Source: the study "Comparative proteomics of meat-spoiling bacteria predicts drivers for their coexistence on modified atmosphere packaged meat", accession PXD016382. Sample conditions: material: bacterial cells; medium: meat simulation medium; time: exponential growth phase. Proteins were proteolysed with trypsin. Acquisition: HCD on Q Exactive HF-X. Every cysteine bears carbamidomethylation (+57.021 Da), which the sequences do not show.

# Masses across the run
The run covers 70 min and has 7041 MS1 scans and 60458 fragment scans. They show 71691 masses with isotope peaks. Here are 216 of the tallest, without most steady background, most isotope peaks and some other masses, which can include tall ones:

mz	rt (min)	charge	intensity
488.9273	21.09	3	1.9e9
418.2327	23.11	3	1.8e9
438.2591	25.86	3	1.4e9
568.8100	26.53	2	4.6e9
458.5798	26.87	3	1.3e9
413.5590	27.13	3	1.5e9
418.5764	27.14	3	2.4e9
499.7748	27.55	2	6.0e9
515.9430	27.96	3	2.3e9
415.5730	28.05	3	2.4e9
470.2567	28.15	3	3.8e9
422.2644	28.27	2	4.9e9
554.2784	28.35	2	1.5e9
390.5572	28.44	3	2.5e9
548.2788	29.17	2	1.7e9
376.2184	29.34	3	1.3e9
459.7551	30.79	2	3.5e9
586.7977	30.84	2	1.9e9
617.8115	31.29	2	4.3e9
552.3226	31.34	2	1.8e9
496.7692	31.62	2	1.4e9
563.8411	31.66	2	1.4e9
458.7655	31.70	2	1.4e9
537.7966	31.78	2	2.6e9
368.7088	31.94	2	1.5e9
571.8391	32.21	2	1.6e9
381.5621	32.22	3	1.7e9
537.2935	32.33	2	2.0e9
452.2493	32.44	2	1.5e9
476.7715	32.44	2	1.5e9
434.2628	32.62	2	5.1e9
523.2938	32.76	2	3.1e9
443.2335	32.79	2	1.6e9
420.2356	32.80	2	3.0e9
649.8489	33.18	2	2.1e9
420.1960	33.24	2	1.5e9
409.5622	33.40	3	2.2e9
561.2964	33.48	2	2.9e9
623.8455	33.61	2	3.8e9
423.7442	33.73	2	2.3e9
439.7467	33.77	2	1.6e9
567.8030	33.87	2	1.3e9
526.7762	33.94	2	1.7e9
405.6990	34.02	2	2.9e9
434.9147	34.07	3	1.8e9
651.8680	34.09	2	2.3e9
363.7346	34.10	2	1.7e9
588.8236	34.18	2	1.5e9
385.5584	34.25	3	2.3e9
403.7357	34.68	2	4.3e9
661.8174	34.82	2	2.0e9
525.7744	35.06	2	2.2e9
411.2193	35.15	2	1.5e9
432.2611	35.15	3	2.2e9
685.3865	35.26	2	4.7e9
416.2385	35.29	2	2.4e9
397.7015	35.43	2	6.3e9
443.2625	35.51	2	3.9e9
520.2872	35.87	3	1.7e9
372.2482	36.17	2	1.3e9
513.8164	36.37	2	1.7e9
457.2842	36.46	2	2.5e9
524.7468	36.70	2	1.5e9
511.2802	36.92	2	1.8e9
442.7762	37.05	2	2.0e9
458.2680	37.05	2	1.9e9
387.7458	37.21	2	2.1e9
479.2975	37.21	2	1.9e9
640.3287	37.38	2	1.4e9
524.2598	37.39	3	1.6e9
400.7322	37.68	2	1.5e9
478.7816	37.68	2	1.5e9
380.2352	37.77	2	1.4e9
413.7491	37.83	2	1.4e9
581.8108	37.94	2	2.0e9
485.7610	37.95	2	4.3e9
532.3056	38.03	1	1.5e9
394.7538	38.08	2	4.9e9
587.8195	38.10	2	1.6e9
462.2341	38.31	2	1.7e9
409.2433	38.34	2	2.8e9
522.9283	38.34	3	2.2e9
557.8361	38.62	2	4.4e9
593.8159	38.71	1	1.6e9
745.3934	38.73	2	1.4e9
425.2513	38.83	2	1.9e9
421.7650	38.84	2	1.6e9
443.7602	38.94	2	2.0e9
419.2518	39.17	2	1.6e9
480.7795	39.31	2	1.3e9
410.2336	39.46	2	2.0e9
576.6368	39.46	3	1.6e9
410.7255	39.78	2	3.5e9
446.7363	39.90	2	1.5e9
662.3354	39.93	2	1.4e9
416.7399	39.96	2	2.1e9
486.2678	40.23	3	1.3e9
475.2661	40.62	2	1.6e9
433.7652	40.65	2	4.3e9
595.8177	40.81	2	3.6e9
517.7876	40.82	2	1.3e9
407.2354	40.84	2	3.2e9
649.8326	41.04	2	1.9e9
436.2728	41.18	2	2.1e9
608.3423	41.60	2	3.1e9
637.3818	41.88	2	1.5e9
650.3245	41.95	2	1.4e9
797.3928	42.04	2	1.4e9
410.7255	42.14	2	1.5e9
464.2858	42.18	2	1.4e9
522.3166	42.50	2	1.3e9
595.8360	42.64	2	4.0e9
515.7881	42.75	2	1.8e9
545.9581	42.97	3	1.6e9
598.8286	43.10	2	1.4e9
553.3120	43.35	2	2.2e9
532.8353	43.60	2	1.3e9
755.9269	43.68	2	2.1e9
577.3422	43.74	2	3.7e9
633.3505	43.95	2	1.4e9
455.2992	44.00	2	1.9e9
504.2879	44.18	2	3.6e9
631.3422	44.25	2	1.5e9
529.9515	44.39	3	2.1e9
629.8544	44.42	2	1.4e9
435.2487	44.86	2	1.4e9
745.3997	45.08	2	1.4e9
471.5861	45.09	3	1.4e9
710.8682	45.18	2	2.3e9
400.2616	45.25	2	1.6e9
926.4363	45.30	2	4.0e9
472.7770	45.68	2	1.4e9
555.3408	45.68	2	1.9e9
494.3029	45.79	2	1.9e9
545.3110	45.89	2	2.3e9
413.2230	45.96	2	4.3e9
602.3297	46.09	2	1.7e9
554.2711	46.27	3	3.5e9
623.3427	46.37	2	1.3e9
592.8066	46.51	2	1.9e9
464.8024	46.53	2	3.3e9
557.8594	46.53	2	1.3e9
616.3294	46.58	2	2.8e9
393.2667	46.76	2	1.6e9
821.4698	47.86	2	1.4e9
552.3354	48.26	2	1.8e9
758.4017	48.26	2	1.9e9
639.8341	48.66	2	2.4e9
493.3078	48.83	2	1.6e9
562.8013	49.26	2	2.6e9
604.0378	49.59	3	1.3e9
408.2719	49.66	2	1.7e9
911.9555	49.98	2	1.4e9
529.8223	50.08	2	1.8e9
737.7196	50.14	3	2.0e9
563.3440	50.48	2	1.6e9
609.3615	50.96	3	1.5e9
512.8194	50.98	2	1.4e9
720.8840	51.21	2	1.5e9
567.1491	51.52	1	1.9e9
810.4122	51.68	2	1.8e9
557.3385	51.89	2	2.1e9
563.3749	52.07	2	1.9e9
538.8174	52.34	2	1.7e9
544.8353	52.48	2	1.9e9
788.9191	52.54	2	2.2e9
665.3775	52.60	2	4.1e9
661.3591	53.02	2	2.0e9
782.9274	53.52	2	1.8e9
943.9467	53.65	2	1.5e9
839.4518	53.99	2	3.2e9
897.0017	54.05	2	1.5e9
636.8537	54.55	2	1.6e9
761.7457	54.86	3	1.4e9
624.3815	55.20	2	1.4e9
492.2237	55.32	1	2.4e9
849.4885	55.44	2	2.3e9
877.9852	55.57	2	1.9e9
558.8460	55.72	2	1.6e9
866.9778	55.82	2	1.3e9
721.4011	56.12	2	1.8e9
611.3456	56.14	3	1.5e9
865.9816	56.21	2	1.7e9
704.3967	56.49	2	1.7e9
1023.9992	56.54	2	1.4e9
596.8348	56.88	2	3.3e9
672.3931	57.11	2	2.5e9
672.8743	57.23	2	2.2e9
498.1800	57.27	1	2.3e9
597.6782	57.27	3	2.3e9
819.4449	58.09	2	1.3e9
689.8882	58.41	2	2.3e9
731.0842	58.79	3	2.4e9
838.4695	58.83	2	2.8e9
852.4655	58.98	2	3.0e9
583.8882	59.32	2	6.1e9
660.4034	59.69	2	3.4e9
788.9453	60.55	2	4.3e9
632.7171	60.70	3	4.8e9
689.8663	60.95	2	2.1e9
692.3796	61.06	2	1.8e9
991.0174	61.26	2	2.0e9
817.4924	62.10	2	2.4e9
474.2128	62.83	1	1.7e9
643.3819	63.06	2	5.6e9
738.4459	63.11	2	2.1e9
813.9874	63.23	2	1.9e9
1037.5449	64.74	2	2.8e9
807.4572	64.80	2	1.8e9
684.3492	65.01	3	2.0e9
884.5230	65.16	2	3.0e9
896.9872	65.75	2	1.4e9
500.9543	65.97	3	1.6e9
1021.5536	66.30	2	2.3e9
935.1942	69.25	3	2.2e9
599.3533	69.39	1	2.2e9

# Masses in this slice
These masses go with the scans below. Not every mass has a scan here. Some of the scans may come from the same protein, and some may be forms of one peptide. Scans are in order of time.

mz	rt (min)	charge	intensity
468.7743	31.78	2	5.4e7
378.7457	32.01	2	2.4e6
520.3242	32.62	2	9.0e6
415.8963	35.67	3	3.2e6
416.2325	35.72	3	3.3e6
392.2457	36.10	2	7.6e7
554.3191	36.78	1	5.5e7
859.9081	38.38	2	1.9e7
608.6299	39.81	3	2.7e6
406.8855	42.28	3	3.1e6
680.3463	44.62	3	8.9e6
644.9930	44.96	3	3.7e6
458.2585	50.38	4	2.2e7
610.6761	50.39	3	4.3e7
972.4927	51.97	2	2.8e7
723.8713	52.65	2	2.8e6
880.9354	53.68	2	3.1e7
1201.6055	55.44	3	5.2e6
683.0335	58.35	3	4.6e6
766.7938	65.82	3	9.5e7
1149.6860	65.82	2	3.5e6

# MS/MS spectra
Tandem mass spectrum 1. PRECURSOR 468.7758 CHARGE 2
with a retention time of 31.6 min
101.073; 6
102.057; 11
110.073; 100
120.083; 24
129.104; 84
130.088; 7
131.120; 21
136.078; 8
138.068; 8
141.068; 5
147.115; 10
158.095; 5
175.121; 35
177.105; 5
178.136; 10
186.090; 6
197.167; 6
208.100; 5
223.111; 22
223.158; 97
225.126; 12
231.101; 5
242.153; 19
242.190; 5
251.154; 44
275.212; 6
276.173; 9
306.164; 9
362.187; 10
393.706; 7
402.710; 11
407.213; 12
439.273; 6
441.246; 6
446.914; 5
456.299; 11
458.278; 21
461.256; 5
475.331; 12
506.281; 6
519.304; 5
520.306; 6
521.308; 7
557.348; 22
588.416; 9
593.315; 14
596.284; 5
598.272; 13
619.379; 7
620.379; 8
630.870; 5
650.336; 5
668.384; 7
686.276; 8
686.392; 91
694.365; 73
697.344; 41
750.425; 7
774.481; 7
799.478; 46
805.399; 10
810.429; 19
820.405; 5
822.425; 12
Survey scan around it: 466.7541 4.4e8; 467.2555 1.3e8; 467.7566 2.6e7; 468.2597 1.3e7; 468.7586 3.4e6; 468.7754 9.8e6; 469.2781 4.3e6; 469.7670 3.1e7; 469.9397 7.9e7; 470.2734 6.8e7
First choice: HIETPLAR, probability 99%
Source protein: Chaperone protein ClpB (clpB, A0A1D2LWE4)
Assigned peaks:
110.073,H immonium
223.158,a2
686.392,y6
799.478,y7
251.154,b2
175.121,y1
557.348,y5
456.299,y4
102.057,E immonium
362.187,b3-H2O
668.384,y6-H2O
439.273,y4-NH3
158.095,y1-NH3
231.101,int(ET)

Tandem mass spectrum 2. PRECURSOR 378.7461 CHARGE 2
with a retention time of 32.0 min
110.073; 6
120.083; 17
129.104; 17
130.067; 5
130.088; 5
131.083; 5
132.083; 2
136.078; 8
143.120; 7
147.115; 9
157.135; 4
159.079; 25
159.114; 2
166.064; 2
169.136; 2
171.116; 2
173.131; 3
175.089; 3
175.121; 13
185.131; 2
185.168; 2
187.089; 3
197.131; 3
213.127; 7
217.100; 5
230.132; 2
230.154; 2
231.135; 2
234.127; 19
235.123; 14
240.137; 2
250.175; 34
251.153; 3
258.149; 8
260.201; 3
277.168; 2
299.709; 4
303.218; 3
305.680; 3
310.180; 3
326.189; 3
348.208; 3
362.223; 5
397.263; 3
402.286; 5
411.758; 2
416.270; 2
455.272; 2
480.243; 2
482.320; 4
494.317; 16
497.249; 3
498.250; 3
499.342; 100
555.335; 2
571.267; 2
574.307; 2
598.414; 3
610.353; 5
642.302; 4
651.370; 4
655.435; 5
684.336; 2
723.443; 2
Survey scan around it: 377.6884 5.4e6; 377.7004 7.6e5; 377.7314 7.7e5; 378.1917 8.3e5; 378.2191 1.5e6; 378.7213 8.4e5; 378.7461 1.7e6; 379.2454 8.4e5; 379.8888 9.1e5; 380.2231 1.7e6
First choice: TGVPVKR, probability 99%
Source protein: Chaperone protein ClpB (clpB, A0A1D2LWE4)
Assigned peaks:
499.342,y4
250.175,y4^2
159.079,b2
175.121,y1
258.149,b3
655.435,y6
131.083,a2
402.286,y3
299.709,y5^2
482.320,y4-NH3
303.218,y2
197.131,int(VP)
598.414,y5
169.136,int(VP-CO)
240.137,b3-H2O
230.154,a3

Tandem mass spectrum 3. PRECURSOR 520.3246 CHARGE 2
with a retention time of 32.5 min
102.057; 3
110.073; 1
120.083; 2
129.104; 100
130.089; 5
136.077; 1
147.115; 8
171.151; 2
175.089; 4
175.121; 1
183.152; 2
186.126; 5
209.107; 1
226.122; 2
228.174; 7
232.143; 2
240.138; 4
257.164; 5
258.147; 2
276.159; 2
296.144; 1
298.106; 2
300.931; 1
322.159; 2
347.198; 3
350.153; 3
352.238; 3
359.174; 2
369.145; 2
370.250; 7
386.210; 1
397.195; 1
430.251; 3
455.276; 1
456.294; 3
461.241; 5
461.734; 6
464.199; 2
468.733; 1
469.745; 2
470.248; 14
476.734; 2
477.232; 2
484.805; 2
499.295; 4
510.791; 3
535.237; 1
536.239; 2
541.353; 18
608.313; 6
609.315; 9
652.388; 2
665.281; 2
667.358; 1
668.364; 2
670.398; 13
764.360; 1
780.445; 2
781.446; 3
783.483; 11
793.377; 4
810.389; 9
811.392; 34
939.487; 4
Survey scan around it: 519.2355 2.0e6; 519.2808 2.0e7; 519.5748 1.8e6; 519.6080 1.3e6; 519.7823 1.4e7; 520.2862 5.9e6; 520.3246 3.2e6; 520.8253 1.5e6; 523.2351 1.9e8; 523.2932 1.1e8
First choice: AGKIEPVIGR, probability 99%
Source protein: Chaperone protein ClpB (clpB, A0A1D2LWE4)
Assigned peaks:
541.353,y5
670.398,y6
783.483,y7
370.250,b4
257.164,b3
240.138,b3-NH3
499.295,b5
456.294,y8^2
352.238,b4-H2O
102.057,E immonium
484.805,y9^2
232.143,y2
652.388,y6-H2O
175.121,y1

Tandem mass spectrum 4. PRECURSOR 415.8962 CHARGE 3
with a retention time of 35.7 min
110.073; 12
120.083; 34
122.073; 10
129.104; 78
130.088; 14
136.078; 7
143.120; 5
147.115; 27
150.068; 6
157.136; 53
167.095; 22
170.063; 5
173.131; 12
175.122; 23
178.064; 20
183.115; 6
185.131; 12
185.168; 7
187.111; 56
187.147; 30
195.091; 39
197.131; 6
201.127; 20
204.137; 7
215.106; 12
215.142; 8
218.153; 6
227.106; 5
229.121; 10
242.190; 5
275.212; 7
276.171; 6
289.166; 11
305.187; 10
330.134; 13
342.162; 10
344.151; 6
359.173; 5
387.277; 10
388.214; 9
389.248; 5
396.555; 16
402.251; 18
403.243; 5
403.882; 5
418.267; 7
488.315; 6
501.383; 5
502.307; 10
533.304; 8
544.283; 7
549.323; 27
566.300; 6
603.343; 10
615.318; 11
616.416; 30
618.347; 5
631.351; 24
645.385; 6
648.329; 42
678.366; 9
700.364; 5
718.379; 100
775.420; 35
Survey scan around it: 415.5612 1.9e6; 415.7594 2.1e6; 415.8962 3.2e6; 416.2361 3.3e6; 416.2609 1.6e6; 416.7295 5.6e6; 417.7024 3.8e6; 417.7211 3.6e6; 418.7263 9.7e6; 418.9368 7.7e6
First choice: GHFKPEFLNR at M+1, probability 99%
Source protein: Chaperone protein ClpB (clpB, A0A1D2LWE4)
Assigned peaks:
195.091,b2
775.420,y6
120.083,F immonium
549.323,y4
175.122,y1
167.095,a2
402.251,y3
396.555,y9^3
110.073,H immonium
289.166,y2
342.162,b3
388.214,y6^2
678.366,y5

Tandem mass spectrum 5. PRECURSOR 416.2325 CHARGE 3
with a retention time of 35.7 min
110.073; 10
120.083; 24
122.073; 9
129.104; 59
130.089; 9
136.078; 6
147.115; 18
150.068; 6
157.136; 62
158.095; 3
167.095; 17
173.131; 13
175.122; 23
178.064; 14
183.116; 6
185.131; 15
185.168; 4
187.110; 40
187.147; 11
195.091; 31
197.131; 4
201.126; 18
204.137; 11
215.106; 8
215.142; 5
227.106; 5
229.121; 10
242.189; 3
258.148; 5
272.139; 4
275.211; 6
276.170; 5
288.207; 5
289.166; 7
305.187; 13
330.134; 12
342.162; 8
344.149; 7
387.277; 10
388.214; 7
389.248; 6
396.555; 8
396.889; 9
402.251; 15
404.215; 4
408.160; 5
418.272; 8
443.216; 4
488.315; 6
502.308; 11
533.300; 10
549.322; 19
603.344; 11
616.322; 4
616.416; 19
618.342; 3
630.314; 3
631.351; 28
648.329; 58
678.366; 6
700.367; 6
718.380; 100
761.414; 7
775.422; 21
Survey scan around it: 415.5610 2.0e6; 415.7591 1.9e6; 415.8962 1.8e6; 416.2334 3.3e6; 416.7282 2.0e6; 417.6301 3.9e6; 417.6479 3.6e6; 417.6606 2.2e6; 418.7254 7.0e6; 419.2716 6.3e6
First choice: GHFKPEFLNR at M+2, probability 99%
Source protein: Chaperone protein ClpB (clpB, A0A1D2LWE4)
Assigned peaks:
195.091,b2
120.083,F immonium
175.122,y1
775.422,y6
549.322,y4
167.095,a2
402.251,y3
110.073,H immonium
396.889,y9^3+i
396.555,y9^3
342.162,b3
289.166,y2
388.214,y6^2
678.366,y5
272.139,y2-NH3
158.095,y1-NH3

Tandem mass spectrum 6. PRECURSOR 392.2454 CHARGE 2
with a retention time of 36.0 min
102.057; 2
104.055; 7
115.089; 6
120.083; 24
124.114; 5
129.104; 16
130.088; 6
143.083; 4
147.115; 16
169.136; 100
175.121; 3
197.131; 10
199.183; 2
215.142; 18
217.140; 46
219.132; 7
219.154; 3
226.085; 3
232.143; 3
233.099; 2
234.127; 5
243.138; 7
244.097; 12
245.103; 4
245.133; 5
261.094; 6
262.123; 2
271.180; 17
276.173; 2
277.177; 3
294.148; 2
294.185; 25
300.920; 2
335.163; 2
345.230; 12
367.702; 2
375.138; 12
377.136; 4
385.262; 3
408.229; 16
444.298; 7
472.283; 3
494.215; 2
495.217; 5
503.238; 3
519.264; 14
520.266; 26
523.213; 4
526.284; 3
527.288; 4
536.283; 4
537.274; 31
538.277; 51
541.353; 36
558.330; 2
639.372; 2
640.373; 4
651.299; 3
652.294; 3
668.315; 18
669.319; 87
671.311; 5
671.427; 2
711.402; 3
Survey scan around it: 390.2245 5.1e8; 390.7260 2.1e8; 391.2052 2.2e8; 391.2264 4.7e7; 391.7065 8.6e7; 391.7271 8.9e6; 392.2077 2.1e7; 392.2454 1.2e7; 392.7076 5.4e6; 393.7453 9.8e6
Compared with scan 3, the neutral mass is about 256.16 Da lighter. Shared peaks include scan 3's y1, y2 and y5. Moved by the same mass: scan 3's b5 to 243.138 (b2 here).
First choice: IEPVIGR, probability 90%
Source protein: Chaperone protein ClpB (clpB, A0A1D2LWE4)
Assigned peaks:
541.353,y5
215.142,a2
271.180,y5^2
345.230,y3
243.138,b2
444.298,y4
175.121,y1
232.143,y2
102.057,E immonium

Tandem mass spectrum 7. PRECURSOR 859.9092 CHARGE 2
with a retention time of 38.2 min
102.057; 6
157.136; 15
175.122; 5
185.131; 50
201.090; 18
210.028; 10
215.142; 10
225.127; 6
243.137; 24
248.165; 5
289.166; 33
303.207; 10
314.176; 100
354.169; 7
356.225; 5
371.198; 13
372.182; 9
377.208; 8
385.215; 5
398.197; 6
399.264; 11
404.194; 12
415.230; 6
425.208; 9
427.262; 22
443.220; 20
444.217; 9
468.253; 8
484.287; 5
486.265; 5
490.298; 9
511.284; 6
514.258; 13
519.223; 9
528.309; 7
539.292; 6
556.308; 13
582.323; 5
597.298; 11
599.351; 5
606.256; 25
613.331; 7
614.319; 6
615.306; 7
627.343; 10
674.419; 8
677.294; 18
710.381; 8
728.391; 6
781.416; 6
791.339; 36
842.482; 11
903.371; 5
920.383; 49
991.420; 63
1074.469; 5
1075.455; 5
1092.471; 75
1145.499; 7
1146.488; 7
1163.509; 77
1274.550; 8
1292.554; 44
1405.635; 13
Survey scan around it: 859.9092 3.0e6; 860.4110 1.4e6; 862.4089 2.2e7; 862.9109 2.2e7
First choice: LAELEATAENASDDNR, probability 99%
Source protein: Chaperone protein ClpB (clpB, A0A1D2LWE4)
Assigned peaks:
314.176,b3
1163.509,y11
1092.471,y10
991.420,y9
185.131,b2
920.383,y8
1292.554,y12
791.339,y7
289.166,y2
606.256,y5
243.137,int(EL)
427.262,b4
443.220,int(AELE)
201.090,int(AE)
677.294,y6
157.136,a2
556.308,b5
1405.635,y13
404.194,y3
399.264,a4
627.343,b6
215.142,int(EL-CO)
372.182,int(ELE)
519.223,y4
1274.550,y12-H2O
710.381,b7-H2O
1145.499,y11-H2O
528.309,a5
1146.488,y11-NH3
354.169,int(ELE-H2O)
225.127,int(EL-H2O)
102.057,E immonium
728.391,b7
781.416,b8-H2O
1074.469,y10-H2O
599.351,a6
175.122,y1

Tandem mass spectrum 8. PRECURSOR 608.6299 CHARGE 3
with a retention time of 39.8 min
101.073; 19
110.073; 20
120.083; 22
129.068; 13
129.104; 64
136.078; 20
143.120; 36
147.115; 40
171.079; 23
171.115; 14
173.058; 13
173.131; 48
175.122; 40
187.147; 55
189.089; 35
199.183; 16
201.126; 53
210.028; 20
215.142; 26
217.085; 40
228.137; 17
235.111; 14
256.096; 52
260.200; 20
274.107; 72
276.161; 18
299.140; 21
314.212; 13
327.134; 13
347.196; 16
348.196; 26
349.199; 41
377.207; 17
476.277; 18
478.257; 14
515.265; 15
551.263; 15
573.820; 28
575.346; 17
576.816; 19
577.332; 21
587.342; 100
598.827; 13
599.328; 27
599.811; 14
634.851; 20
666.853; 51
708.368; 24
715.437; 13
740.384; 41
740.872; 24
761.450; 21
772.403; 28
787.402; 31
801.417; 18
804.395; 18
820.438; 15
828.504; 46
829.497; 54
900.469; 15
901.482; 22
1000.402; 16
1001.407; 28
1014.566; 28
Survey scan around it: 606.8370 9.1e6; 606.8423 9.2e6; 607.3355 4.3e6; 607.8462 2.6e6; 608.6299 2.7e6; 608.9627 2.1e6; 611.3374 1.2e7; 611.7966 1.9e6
First choice: TDGAM[Oxidation]DAGNM[Oxidation]LKPMLAR, probability 99%
Source protein: Chaperone protein ClpB (clpB, A0A1D2LWE4)
Assigned peaks:
587.342,y5
274.107,b3
256.096,b3-H2O
666.853,y12^2
175.122,y1
217.085,b2
189.089,a2
772.403,y15-CH4SO^2
573.820,y10^2
634.851,y12-CH4SO^2
804.395,y15^2
715.437,y6
327.134,b4-H2O

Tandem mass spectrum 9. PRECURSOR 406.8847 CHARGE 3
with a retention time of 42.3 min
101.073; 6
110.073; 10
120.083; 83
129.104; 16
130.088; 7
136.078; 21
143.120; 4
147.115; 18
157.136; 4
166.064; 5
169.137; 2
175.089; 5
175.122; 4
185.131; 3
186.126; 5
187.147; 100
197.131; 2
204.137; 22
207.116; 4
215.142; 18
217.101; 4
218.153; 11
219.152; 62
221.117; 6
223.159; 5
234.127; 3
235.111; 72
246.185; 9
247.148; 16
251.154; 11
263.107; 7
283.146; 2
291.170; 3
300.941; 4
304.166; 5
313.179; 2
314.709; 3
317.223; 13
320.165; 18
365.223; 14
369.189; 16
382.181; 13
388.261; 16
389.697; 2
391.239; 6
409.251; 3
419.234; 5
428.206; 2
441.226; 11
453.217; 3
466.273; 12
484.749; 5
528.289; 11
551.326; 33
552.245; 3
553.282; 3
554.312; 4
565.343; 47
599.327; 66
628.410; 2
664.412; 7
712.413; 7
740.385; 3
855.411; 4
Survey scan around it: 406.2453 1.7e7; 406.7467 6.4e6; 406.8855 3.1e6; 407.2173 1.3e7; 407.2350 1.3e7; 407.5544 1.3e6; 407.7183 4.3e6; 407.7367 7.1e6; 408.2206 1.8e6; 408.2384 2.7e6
First choice: LHLDDALHER, probability 90%
Source protein: Chaperone protein ClpB (clpB, A0A1D2LWE4)
Assigned peaks:
369.189,y9^3
441.226,y3
251.154,b2
110.073,H immonium
221.117,y3^2
223.159,a2
304.166,y2
484.749,y8^2
855.411,y7
175.122,y1
554.312,y4
740.385,y6
553.282,y9^2
428.206,y7^2
313.179,y5^2

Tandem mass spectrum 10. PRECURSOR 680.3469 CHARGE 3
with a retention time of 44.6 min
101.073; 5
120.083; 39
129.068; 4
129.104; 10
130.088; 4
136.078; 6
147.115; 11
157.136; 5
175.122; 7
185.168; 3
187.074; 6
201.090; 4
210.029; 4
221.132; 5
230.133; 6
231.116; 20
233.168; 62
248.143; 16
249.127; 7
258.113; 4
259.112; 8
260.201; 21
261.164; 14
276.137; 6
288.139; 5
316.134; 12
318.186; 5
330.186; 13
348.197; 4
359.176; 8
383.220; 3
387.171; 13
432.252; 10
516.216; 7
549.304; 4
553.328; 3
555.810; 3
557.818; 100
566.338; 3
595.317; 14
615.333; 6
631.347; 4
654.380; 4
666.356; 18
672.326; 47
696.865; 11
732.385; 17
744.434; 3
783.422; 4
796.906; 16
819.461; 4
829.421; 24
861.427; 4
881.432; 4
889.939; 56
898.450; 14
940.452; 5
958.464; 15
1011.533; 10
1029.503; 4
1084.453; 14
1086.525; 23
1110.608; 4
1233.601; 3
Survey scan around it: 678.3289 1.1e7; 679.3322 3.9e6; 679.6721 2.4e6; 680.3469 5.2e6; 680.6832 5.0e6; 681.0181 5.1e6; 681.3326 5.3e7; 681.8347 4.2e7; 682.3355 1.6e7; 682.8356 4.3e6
First choice: FIGEEAYDPAYGARPLNR, probability 90%
Source protein: Chaperone protein ClpB (clpB, A0A1D2LWE4)
Assigned peaks:
557.818,y10^2
233.168,a2
889.939,y16^2
120.083,F immonium
732.385,y13^2
796.906,y14^2
261.164,b2
696.865,y12^2
175.122,y1
136.078,Y immonium
615.333,y11^2
187.074,int(GE)
318.186,b3
101.073,int(GA-CO)
861.427,y15^2
549.304,y10-NH3^2
201.090,int(EA)
881.432,y16-NH3^2
129.068,int(GA)

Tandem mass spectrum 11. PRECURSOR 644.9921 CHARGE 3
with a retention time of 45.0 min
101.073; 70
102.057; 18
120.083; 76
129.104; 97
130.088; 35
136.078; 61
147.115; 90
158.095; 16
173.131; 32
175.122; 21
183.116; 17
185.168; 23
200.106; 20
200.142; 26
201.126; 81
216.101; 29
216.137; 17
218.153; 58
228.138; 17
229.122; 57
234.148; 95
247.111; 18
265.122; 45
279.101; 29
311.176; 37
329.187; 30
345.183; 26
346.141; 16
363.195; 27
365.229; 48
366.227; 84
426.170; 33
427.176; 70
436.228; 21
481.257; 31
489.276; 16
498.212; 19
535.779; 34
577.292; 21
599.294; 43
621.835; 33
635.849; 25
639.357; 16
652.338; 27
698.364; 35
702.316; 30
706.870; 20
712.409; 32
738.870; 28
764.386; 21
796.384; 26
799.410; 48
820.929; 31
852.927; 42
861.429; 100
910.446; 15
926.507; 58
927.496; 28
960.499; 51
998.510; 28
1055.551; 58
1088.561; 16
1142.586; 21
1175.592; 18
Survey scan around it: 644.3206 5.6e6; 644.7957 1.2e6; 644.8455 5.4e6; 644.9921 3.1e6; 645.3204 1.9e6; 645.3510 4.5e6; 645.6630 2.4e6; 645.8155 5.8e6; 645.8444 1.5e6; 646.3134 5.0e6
First choice: VEIDSM[Oxidation]PNELDEITRR, probability 90%
Source protein: Chaperone protein ClpB (clpB, A0A1D2LWE4)
Assigned peaks:
201.126,a2
229.122,b2
852.927,y14^2
621.835,y10^2
820.929,y14-CH4SO^2
738.870,y12^2
796.384,y13^2
175.122,y1
764.386,y13-CH4SO^2
706.870,y12-CH4SO^2
102.057,E immonium
158.095,y1-NH3
Probably mixed in: LSQVYVYASMK [z=2] - y1 147.115, b3 329.187, y4 436.228, y5 599.294, y6 698.364, y7 861.429, y8 960.499, y9 1088.561, y10 1175.592

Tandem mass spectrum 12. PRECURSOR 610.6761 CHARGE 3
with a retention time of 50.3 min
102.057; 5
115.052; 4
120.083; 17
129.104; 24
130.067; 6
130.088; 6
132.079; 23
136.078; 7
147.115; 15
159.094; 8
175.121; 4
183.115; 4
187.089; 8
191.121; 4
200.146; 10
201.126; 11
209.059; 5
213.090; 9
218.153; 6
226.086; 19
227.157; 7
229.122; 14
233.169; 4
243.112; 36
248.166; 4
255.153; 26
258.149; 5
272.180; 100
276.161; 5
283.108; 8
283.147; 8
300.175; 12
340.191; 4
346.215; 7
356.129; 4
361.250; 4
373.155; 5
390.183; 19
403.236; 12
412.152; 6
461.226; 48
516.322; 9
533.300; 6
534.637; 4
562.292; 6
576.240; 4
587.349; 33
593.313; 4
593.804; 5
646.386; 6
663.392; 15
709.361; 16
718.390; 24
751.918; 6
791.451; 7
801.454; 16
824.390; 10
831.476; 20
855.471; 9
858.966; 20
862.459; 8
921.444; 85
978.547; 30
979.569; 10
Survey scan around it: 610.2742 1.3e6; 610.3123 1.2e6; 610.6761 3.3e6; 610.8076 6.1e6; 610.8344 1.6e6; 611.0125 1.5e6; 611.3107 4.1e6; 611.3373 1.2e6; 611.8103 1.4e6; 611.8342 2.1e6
First choice: LDVLREELSELKEEK, probability 99%
Source protein: Chaperone protein ClpB (clpB, A0A1D2LWE4)
Assigned peaks:
129.104,y1-H2O
858.966,y14^2
801.454,y13^2
147.115,y1
229.122,b2
201.126,a2
855.471,b7
862.459,y7
751.918,y12^2
130.088,y1-NH3
646.386,y5
533.300,y4
102.057,E immonium
276.161,y2
258.149,y2-H2O
534.637,y13^3

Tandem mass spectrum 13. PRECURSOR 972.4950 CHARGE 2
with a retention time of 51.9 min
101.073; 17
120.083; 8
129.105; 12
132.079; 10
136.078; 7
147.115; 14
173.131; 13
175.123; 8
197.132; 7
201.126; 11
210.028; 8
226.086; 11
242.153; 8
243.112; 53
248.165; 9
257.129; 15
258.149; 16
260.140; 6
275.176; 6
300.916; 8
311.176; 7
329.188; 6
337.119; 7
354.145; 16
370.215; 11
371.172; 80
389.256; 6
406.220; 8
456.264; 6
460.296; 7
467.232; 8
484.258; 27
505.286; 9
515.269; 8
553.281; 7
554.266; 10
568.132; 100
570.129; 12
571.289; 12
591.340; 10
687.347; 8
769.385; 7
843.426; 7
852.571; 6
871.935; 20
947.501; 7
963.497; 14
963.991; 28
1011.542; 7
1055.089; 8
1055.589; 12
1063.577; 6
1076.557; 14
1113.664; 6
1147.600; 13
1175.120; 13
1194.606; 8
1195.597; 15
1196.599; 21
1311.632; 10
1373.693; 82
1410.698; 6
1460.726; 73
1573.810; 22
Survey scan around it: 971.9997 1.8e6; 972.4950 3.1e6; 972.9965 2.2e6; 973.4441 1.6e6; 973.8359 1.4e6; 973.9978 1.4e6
First choice: NQQISPEAEEQVMATLR, probability 99%
Source protein: Chaperone protein ClpB (clpB, A0A1D2LWE4)
Assigned peaks:
1373.693,y12
371.172,b3
1460.726,y13
243.112,b2
484.258,b4
1573.810,y14
101.073,Q immonium
354.145,b3-NH3
257.129,int(QQ)
1076.557,y9
1147.600,y10
571.289,b5
226.086,b2-NH3
370.215,int(QQI)
591.340,y5
554.266,b5-NH3
687.347,y12^2
467.232,b4-NH3
242.153,int(QI)
175.123,y1
460.296,y4
553.281,b5-H2O
311.176,int(QIS-H2O)
456.264,a4
389.256,y3
329.188,int(QIS)
Probably mixed in: TVGFGAVDPSKDFDVMQK [z=2] - y1 147.115, b2 201.126, b3 258.149, y2 275.176, y3 406.220, y4 505.286, y10 1194.606

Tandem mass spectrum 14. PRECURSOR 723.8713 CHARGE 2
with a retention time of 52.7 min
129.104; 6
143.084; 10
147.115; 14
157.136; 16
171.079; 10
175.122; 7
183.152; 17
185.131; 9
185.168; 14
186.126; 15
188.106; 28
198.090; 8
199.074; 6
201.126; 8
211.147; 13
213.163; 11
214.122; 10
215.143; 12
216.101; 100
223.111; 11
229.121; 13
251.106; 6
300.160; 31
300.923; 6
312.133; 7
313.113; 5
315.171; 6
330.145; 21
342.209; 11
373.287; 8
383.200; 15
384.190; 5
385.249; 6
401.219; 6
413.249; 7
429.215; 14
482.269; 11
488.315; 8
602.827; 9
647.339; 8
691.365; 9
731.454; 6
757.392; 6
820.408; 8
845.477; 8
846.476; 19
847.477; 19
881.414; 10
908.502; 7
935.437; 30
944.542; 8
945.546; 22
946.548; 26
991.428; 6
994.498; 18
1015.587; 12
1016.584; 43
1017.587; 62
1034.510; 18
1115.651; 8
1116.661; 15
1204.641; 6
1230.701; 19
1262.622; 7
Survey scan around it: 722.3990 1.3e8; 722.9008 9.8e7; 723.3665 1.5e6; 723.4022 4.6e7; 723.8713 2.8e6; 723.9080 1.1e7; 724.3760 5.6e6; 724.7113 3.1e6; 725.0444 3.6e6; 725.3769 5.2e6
First choice: AIDLVDEACATIR, probability 90%
Source protein: Chaperone protein ClpB (clpB, A0A1D2LWE4)
Assigned peaks:
300.160,b3
935.437,y8
1034.510,y9
157.136,a2
185.131,b2
691.365,y6
820.408,y7
1262.622,y11
413.249,b4
175.122,y1
385.249,a4
Probably mixed in: NTNVAVDEIDLIK [z=2] - y1 147.115, b2 216.101, b3 330.145, y3 373.287, b4 429.215, y4 488.315, y7 845.477, y8 944.542, y9 1015.587

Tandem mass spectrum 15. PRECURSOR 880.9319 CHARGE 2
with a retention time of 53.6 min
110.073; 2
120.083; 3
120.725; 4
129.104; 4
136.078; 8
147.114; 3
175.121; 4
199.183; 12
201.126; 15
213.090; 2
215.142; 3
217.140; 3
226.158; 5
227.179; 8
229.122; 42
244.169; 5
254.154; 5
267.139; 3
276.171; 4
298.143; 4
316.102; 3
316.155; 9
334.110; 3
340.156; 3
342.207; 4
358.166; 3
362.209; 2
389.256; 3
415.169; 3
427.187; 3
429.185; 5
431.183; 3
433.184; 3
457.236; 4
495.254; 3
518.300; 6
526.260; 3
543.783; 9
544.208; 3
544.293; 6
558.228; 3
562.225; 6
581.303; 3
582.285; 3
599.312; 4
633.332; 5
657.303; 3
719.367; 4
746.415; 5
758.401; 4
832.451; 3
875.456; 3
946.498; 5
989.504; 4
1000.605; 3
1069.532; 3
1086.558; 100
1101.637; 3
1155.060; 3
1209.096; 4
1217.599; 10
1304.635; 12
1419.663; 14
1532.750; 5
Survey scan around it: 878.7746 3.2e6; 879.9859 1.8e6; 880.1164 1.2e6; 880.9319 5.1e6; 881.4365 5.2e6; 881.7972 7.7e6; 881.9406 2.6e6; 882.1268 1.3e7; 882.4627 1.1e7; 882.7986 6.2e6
First choice: VEIDSMPNELDEITR, probability 99%
Source protein: Chaperone protein ClpB (clpB, A0A1D2LWE4)
Assigned peaks:
1086.558,y9
229.122,b2
201.126,a2
1419.663,y12
1304.635,y11
1217.599,y10
316.155,int(IDS)
543.783,y9^2
518.300,y4
746.415,y6
1532.750,y13
633.332,y5
457.236,b4
276.171,y2
298.143,int(IDS-H2O)
175.121,y1
989.504,y8
342.207,b3
358.166,int(EID)
1069.532,y9-NH3
495.254,y8^2
526.260,b5-H2O
340.156,int(EID-H2O)
316.102,int(DSM-H2O)
657.303,b6-H2O
389.256,y3
875.456,y7
334.110,int(DSM)
215.142,int(IT)

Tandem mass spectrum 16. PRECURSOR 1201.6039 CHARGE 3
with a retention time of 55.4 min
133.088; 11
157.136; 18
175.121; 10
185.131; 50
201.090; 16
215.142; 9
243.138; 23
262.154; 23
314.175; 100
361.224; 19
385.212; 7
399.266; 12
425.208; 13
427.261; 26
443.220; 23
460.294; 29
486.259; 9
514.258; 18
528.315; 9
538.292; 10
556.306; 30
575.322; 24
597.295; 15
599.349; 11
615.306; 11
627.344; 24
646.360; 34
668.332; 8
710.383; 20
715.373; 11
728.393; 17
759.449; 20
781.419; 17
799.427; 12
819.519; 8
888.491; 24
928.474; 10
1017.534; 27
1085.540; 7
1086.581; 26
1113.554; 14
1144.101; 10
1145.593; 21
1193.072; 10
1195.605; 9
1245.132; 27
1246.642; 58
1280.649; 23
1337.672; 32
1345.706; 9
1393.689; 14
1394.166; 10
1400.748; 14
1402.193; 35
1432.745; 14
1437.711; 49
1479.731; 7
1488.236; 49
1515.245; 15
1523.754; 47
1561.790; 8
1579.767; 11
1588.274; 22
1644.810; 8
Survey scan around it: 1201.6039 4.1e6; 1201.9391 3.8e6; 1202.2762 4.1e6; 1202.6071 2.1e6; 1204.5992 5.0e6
First choice: LAELEATAENASDDNRLVQESVTQEEIADVVSR at M+1, probability 99%
Source protein: Chaperone protein ClpB (clpB, A0A1D2LWE4)
Assigned peaks:
314.175,b3
1246.642,y11
185.131,b2
1488.236,y27^2
1437.711,y26^2
1523.754,y28^2
1402.193,y25^2
646.360,y6
1337.672,y24^2
556.306,b5
460.294,y4
1017.534,y9
1245.132,y22^2
1086.581,y19^2
427.261,b4
575.322,y5
888.491,y8
627.344,b6
443.220,int(AELE)
1280.649,y23^2
262.154,y2
243.138,int(EL)
1588.274,y29^2
1145.593,y10
710.383,b7-H2O
759.449,y7
361.224,y3
157.136,a2
781.419,b8-H2O
728.393,b7
201.090,int(AE)
1515.245,y28-NH3^2
1393.689,y25-NH3^2
1113.554,b11
1432.745,y13
799.427,b8
399.266,a4
1579.767,y29-NH3^2
599.349,a6
615.306,y11-NH3^2
538.292,b5-H2O
1144.101,y20^2
928.474,b9
175.121,y1
215.142,int(EL-CO)
1345.706,y12
1195.605,precursor-NH3^3
1644.810,y30^2
1561.790,y14
385.212,int(ADVV)
1479.731,y27-NH3^2
1085.540,b20^2

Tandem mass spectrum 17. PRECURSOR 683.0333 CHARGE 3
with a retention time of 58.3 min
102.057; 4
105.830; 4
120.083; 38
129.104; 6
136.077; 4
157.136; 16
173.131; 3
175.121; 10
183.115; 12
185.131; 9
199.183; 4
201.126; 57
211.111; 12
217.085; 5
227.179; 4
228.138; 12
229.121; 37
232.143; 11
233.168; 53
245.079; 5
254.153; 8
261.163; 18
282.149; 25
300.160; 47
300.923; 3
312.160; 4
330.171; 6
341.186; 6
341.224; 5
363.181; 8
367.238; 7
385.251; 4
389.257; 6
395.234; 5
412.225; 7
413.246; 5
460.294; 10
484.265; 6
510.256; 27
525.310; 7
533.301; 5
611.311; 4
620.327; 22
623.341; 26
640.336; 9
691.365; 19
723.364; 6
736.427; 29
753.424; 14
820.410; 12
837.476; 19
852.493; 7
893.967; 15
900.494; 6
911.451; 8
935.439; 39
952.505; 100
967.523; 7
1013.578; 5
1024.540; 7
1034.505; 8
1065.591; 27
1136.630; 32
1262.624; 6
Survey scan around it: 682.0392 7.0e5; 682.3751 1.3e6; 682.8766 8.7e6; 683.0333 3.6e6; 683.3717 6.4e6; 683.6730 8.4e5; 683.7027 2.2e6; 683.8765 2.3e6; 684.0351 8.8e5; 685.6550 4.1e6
Relative to scan 14, this peptide measures about 600.35 Da heavier. The peaks in common include scan 14's y1, y6, y7, y8, y9 and y11. Shifted by that mass: that scan's b3 to 900.494 (b8 here), b4 to 1013.578 (b9 here).
First choice: FLPDKAIDLVDEACATIR, probability 99%
Source protein: Chaperone protein ClpB (clpB, A0A1D2LWE4)
Assigned peaks:
233.168,a2
300.160,int(AID)
935.439,y8
120.083,F immonium
620.327,y5
691.365,y6
261.163,b2
893.967,y16^2
820.410,y7
175.121,y1
460.294,y4
640.336,int(PDKAID)
1034.505,y9
412.225,int(PDKA)
525.310,int(PDKAI)
341.186,int(PDK)
389.257,y3
1262.624,y11
900.494,b8
413.246,int(AIDL)
1013.578,b9
102.057,E immonium

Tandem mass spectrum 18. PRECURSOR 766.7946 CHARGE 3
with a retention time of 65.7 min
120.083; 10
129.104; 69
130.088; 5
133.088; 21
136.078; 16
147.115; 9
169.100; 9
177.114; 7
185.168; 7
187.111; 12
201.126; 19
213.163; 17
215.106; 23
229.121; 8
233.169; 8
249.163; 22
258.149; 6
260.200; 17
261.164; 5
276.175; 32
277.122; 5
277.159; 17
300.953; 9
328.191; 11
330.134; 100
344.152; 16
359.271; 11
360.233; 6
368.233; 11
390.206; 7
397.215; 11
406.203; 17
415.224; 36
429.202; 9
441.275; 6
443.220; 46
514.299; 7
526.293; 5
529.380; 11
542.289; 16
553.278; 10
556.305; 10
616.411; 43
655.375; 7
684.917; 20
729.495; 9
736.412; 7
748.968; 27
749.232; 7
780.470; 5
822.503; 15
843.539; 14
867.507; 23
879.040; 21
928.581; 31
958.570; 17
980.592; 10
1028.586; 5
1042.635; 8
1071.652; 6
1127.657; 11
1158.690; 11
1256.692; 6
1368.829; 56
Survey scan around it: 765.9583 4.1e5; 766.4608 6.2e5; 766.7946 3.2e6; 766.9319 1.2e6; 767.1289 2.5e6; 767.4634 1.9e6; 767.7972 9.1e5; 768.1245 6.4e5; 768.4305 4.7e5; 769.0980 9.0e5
First choice: VDDIVLFKPLSLDNISGIVLK, probability 99%
Source protein: Chaperone protein ClpB (clpB, A0A1D2LWE4)
Assigned peaks:
330.134,b3
129.104,y1-H2O
1368.829,y13
443.220,b4
616.411,y6
415.224,a4
276.175,int(FK)
928.581,y17^2
748.968,y14^2
215.106,b2
879.040,y16^2
684.917,y13^2
201.126,int(LS)
260.200,y2
958.570,y9
213.163,int(IV)
542.289,b5
344.152,int(DDI)
822.503,y15^2
843.539,y8
187.111,a2
328.191,int(DIV)
529.380,y5
359.271,y3
1158.690,y11
120.083,F immonium
147.115,y1
729.495,y7
1042.635,y19^2
233.169,int(LF-CO)
229.121,int(DI)
185.168,int(IV-CO)
655.375,b6
514.299,b9^2
360.233,int(VLF)
1071.652,y10
441.275,int(DIVL)
258.149,int(ISG)
130.088,y1-NH3
526.293,int(PLSLD)
261.164,int(LF)

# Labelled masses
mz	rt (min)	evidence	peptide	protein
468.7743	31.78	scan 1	HIETPLAR	clpB
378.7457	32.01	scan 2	TGVPVKR	clpB
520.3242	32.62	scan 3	AGKIEPVIGR	clpB
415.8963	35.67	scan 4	GHFKPEFLNR at M+1	clpB
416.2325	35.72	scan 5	GHFKPEFLNR at M+2	clpB
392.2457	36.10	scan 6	IEPVIGR	clpB
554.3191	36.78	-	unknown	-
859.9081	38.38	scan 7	LAELEATAENASDDNR	clpB
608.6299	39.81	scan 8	TDGAM[Oxidation]DAGNM[Oxidation]LKPMLAR	clpB
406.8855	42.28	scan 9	LHLDDALHER	clpB
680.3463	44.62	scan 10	FIGEEAYDPAYGARPLNR	clpB
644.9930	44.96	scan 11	VEIDSM[Oxidation]PNELDEITRR	clpB
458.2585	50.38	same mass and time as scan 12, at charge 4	LDVLREELSELKEEK	clpB
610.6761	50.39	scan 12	LDVLREELSELKEEK	clpB
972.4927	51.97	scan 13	NQQISPEAEEQVMATLR	clpB
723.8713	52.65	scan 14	AIDLVDEACATIR	clpB
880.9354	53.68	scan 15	VEIDSMPNELDEITR	clpB
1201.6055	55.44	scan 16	LAELEATAENASDDNRLVQESVTQEEIADVVSR at M+1	clpB
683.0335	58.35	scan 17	FLPDKAIDLVDEACATIR	clpB
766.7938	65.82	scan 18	VDDIVLFKPLSLDNISGIVLK	clpB
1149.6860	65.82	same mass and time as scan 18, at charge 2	VDDIVLFKPLSLDNISGIVLK	clpB

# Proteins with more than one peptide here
- Scans 1, 2, 3, 4, 5, 6, 7, 8, 9, 10, 11, 12, 13, 14, 15, 16, 17 and 18: 17 peptides of Chaperone protein ClpB (clpB, A0A1D2LWE4). These scans cover residues 173-182, 288-304, 384-417, 440-454, 512-544, 546-552, 562-571, 733-780, 805-822 and 827-834 of its 862 residues.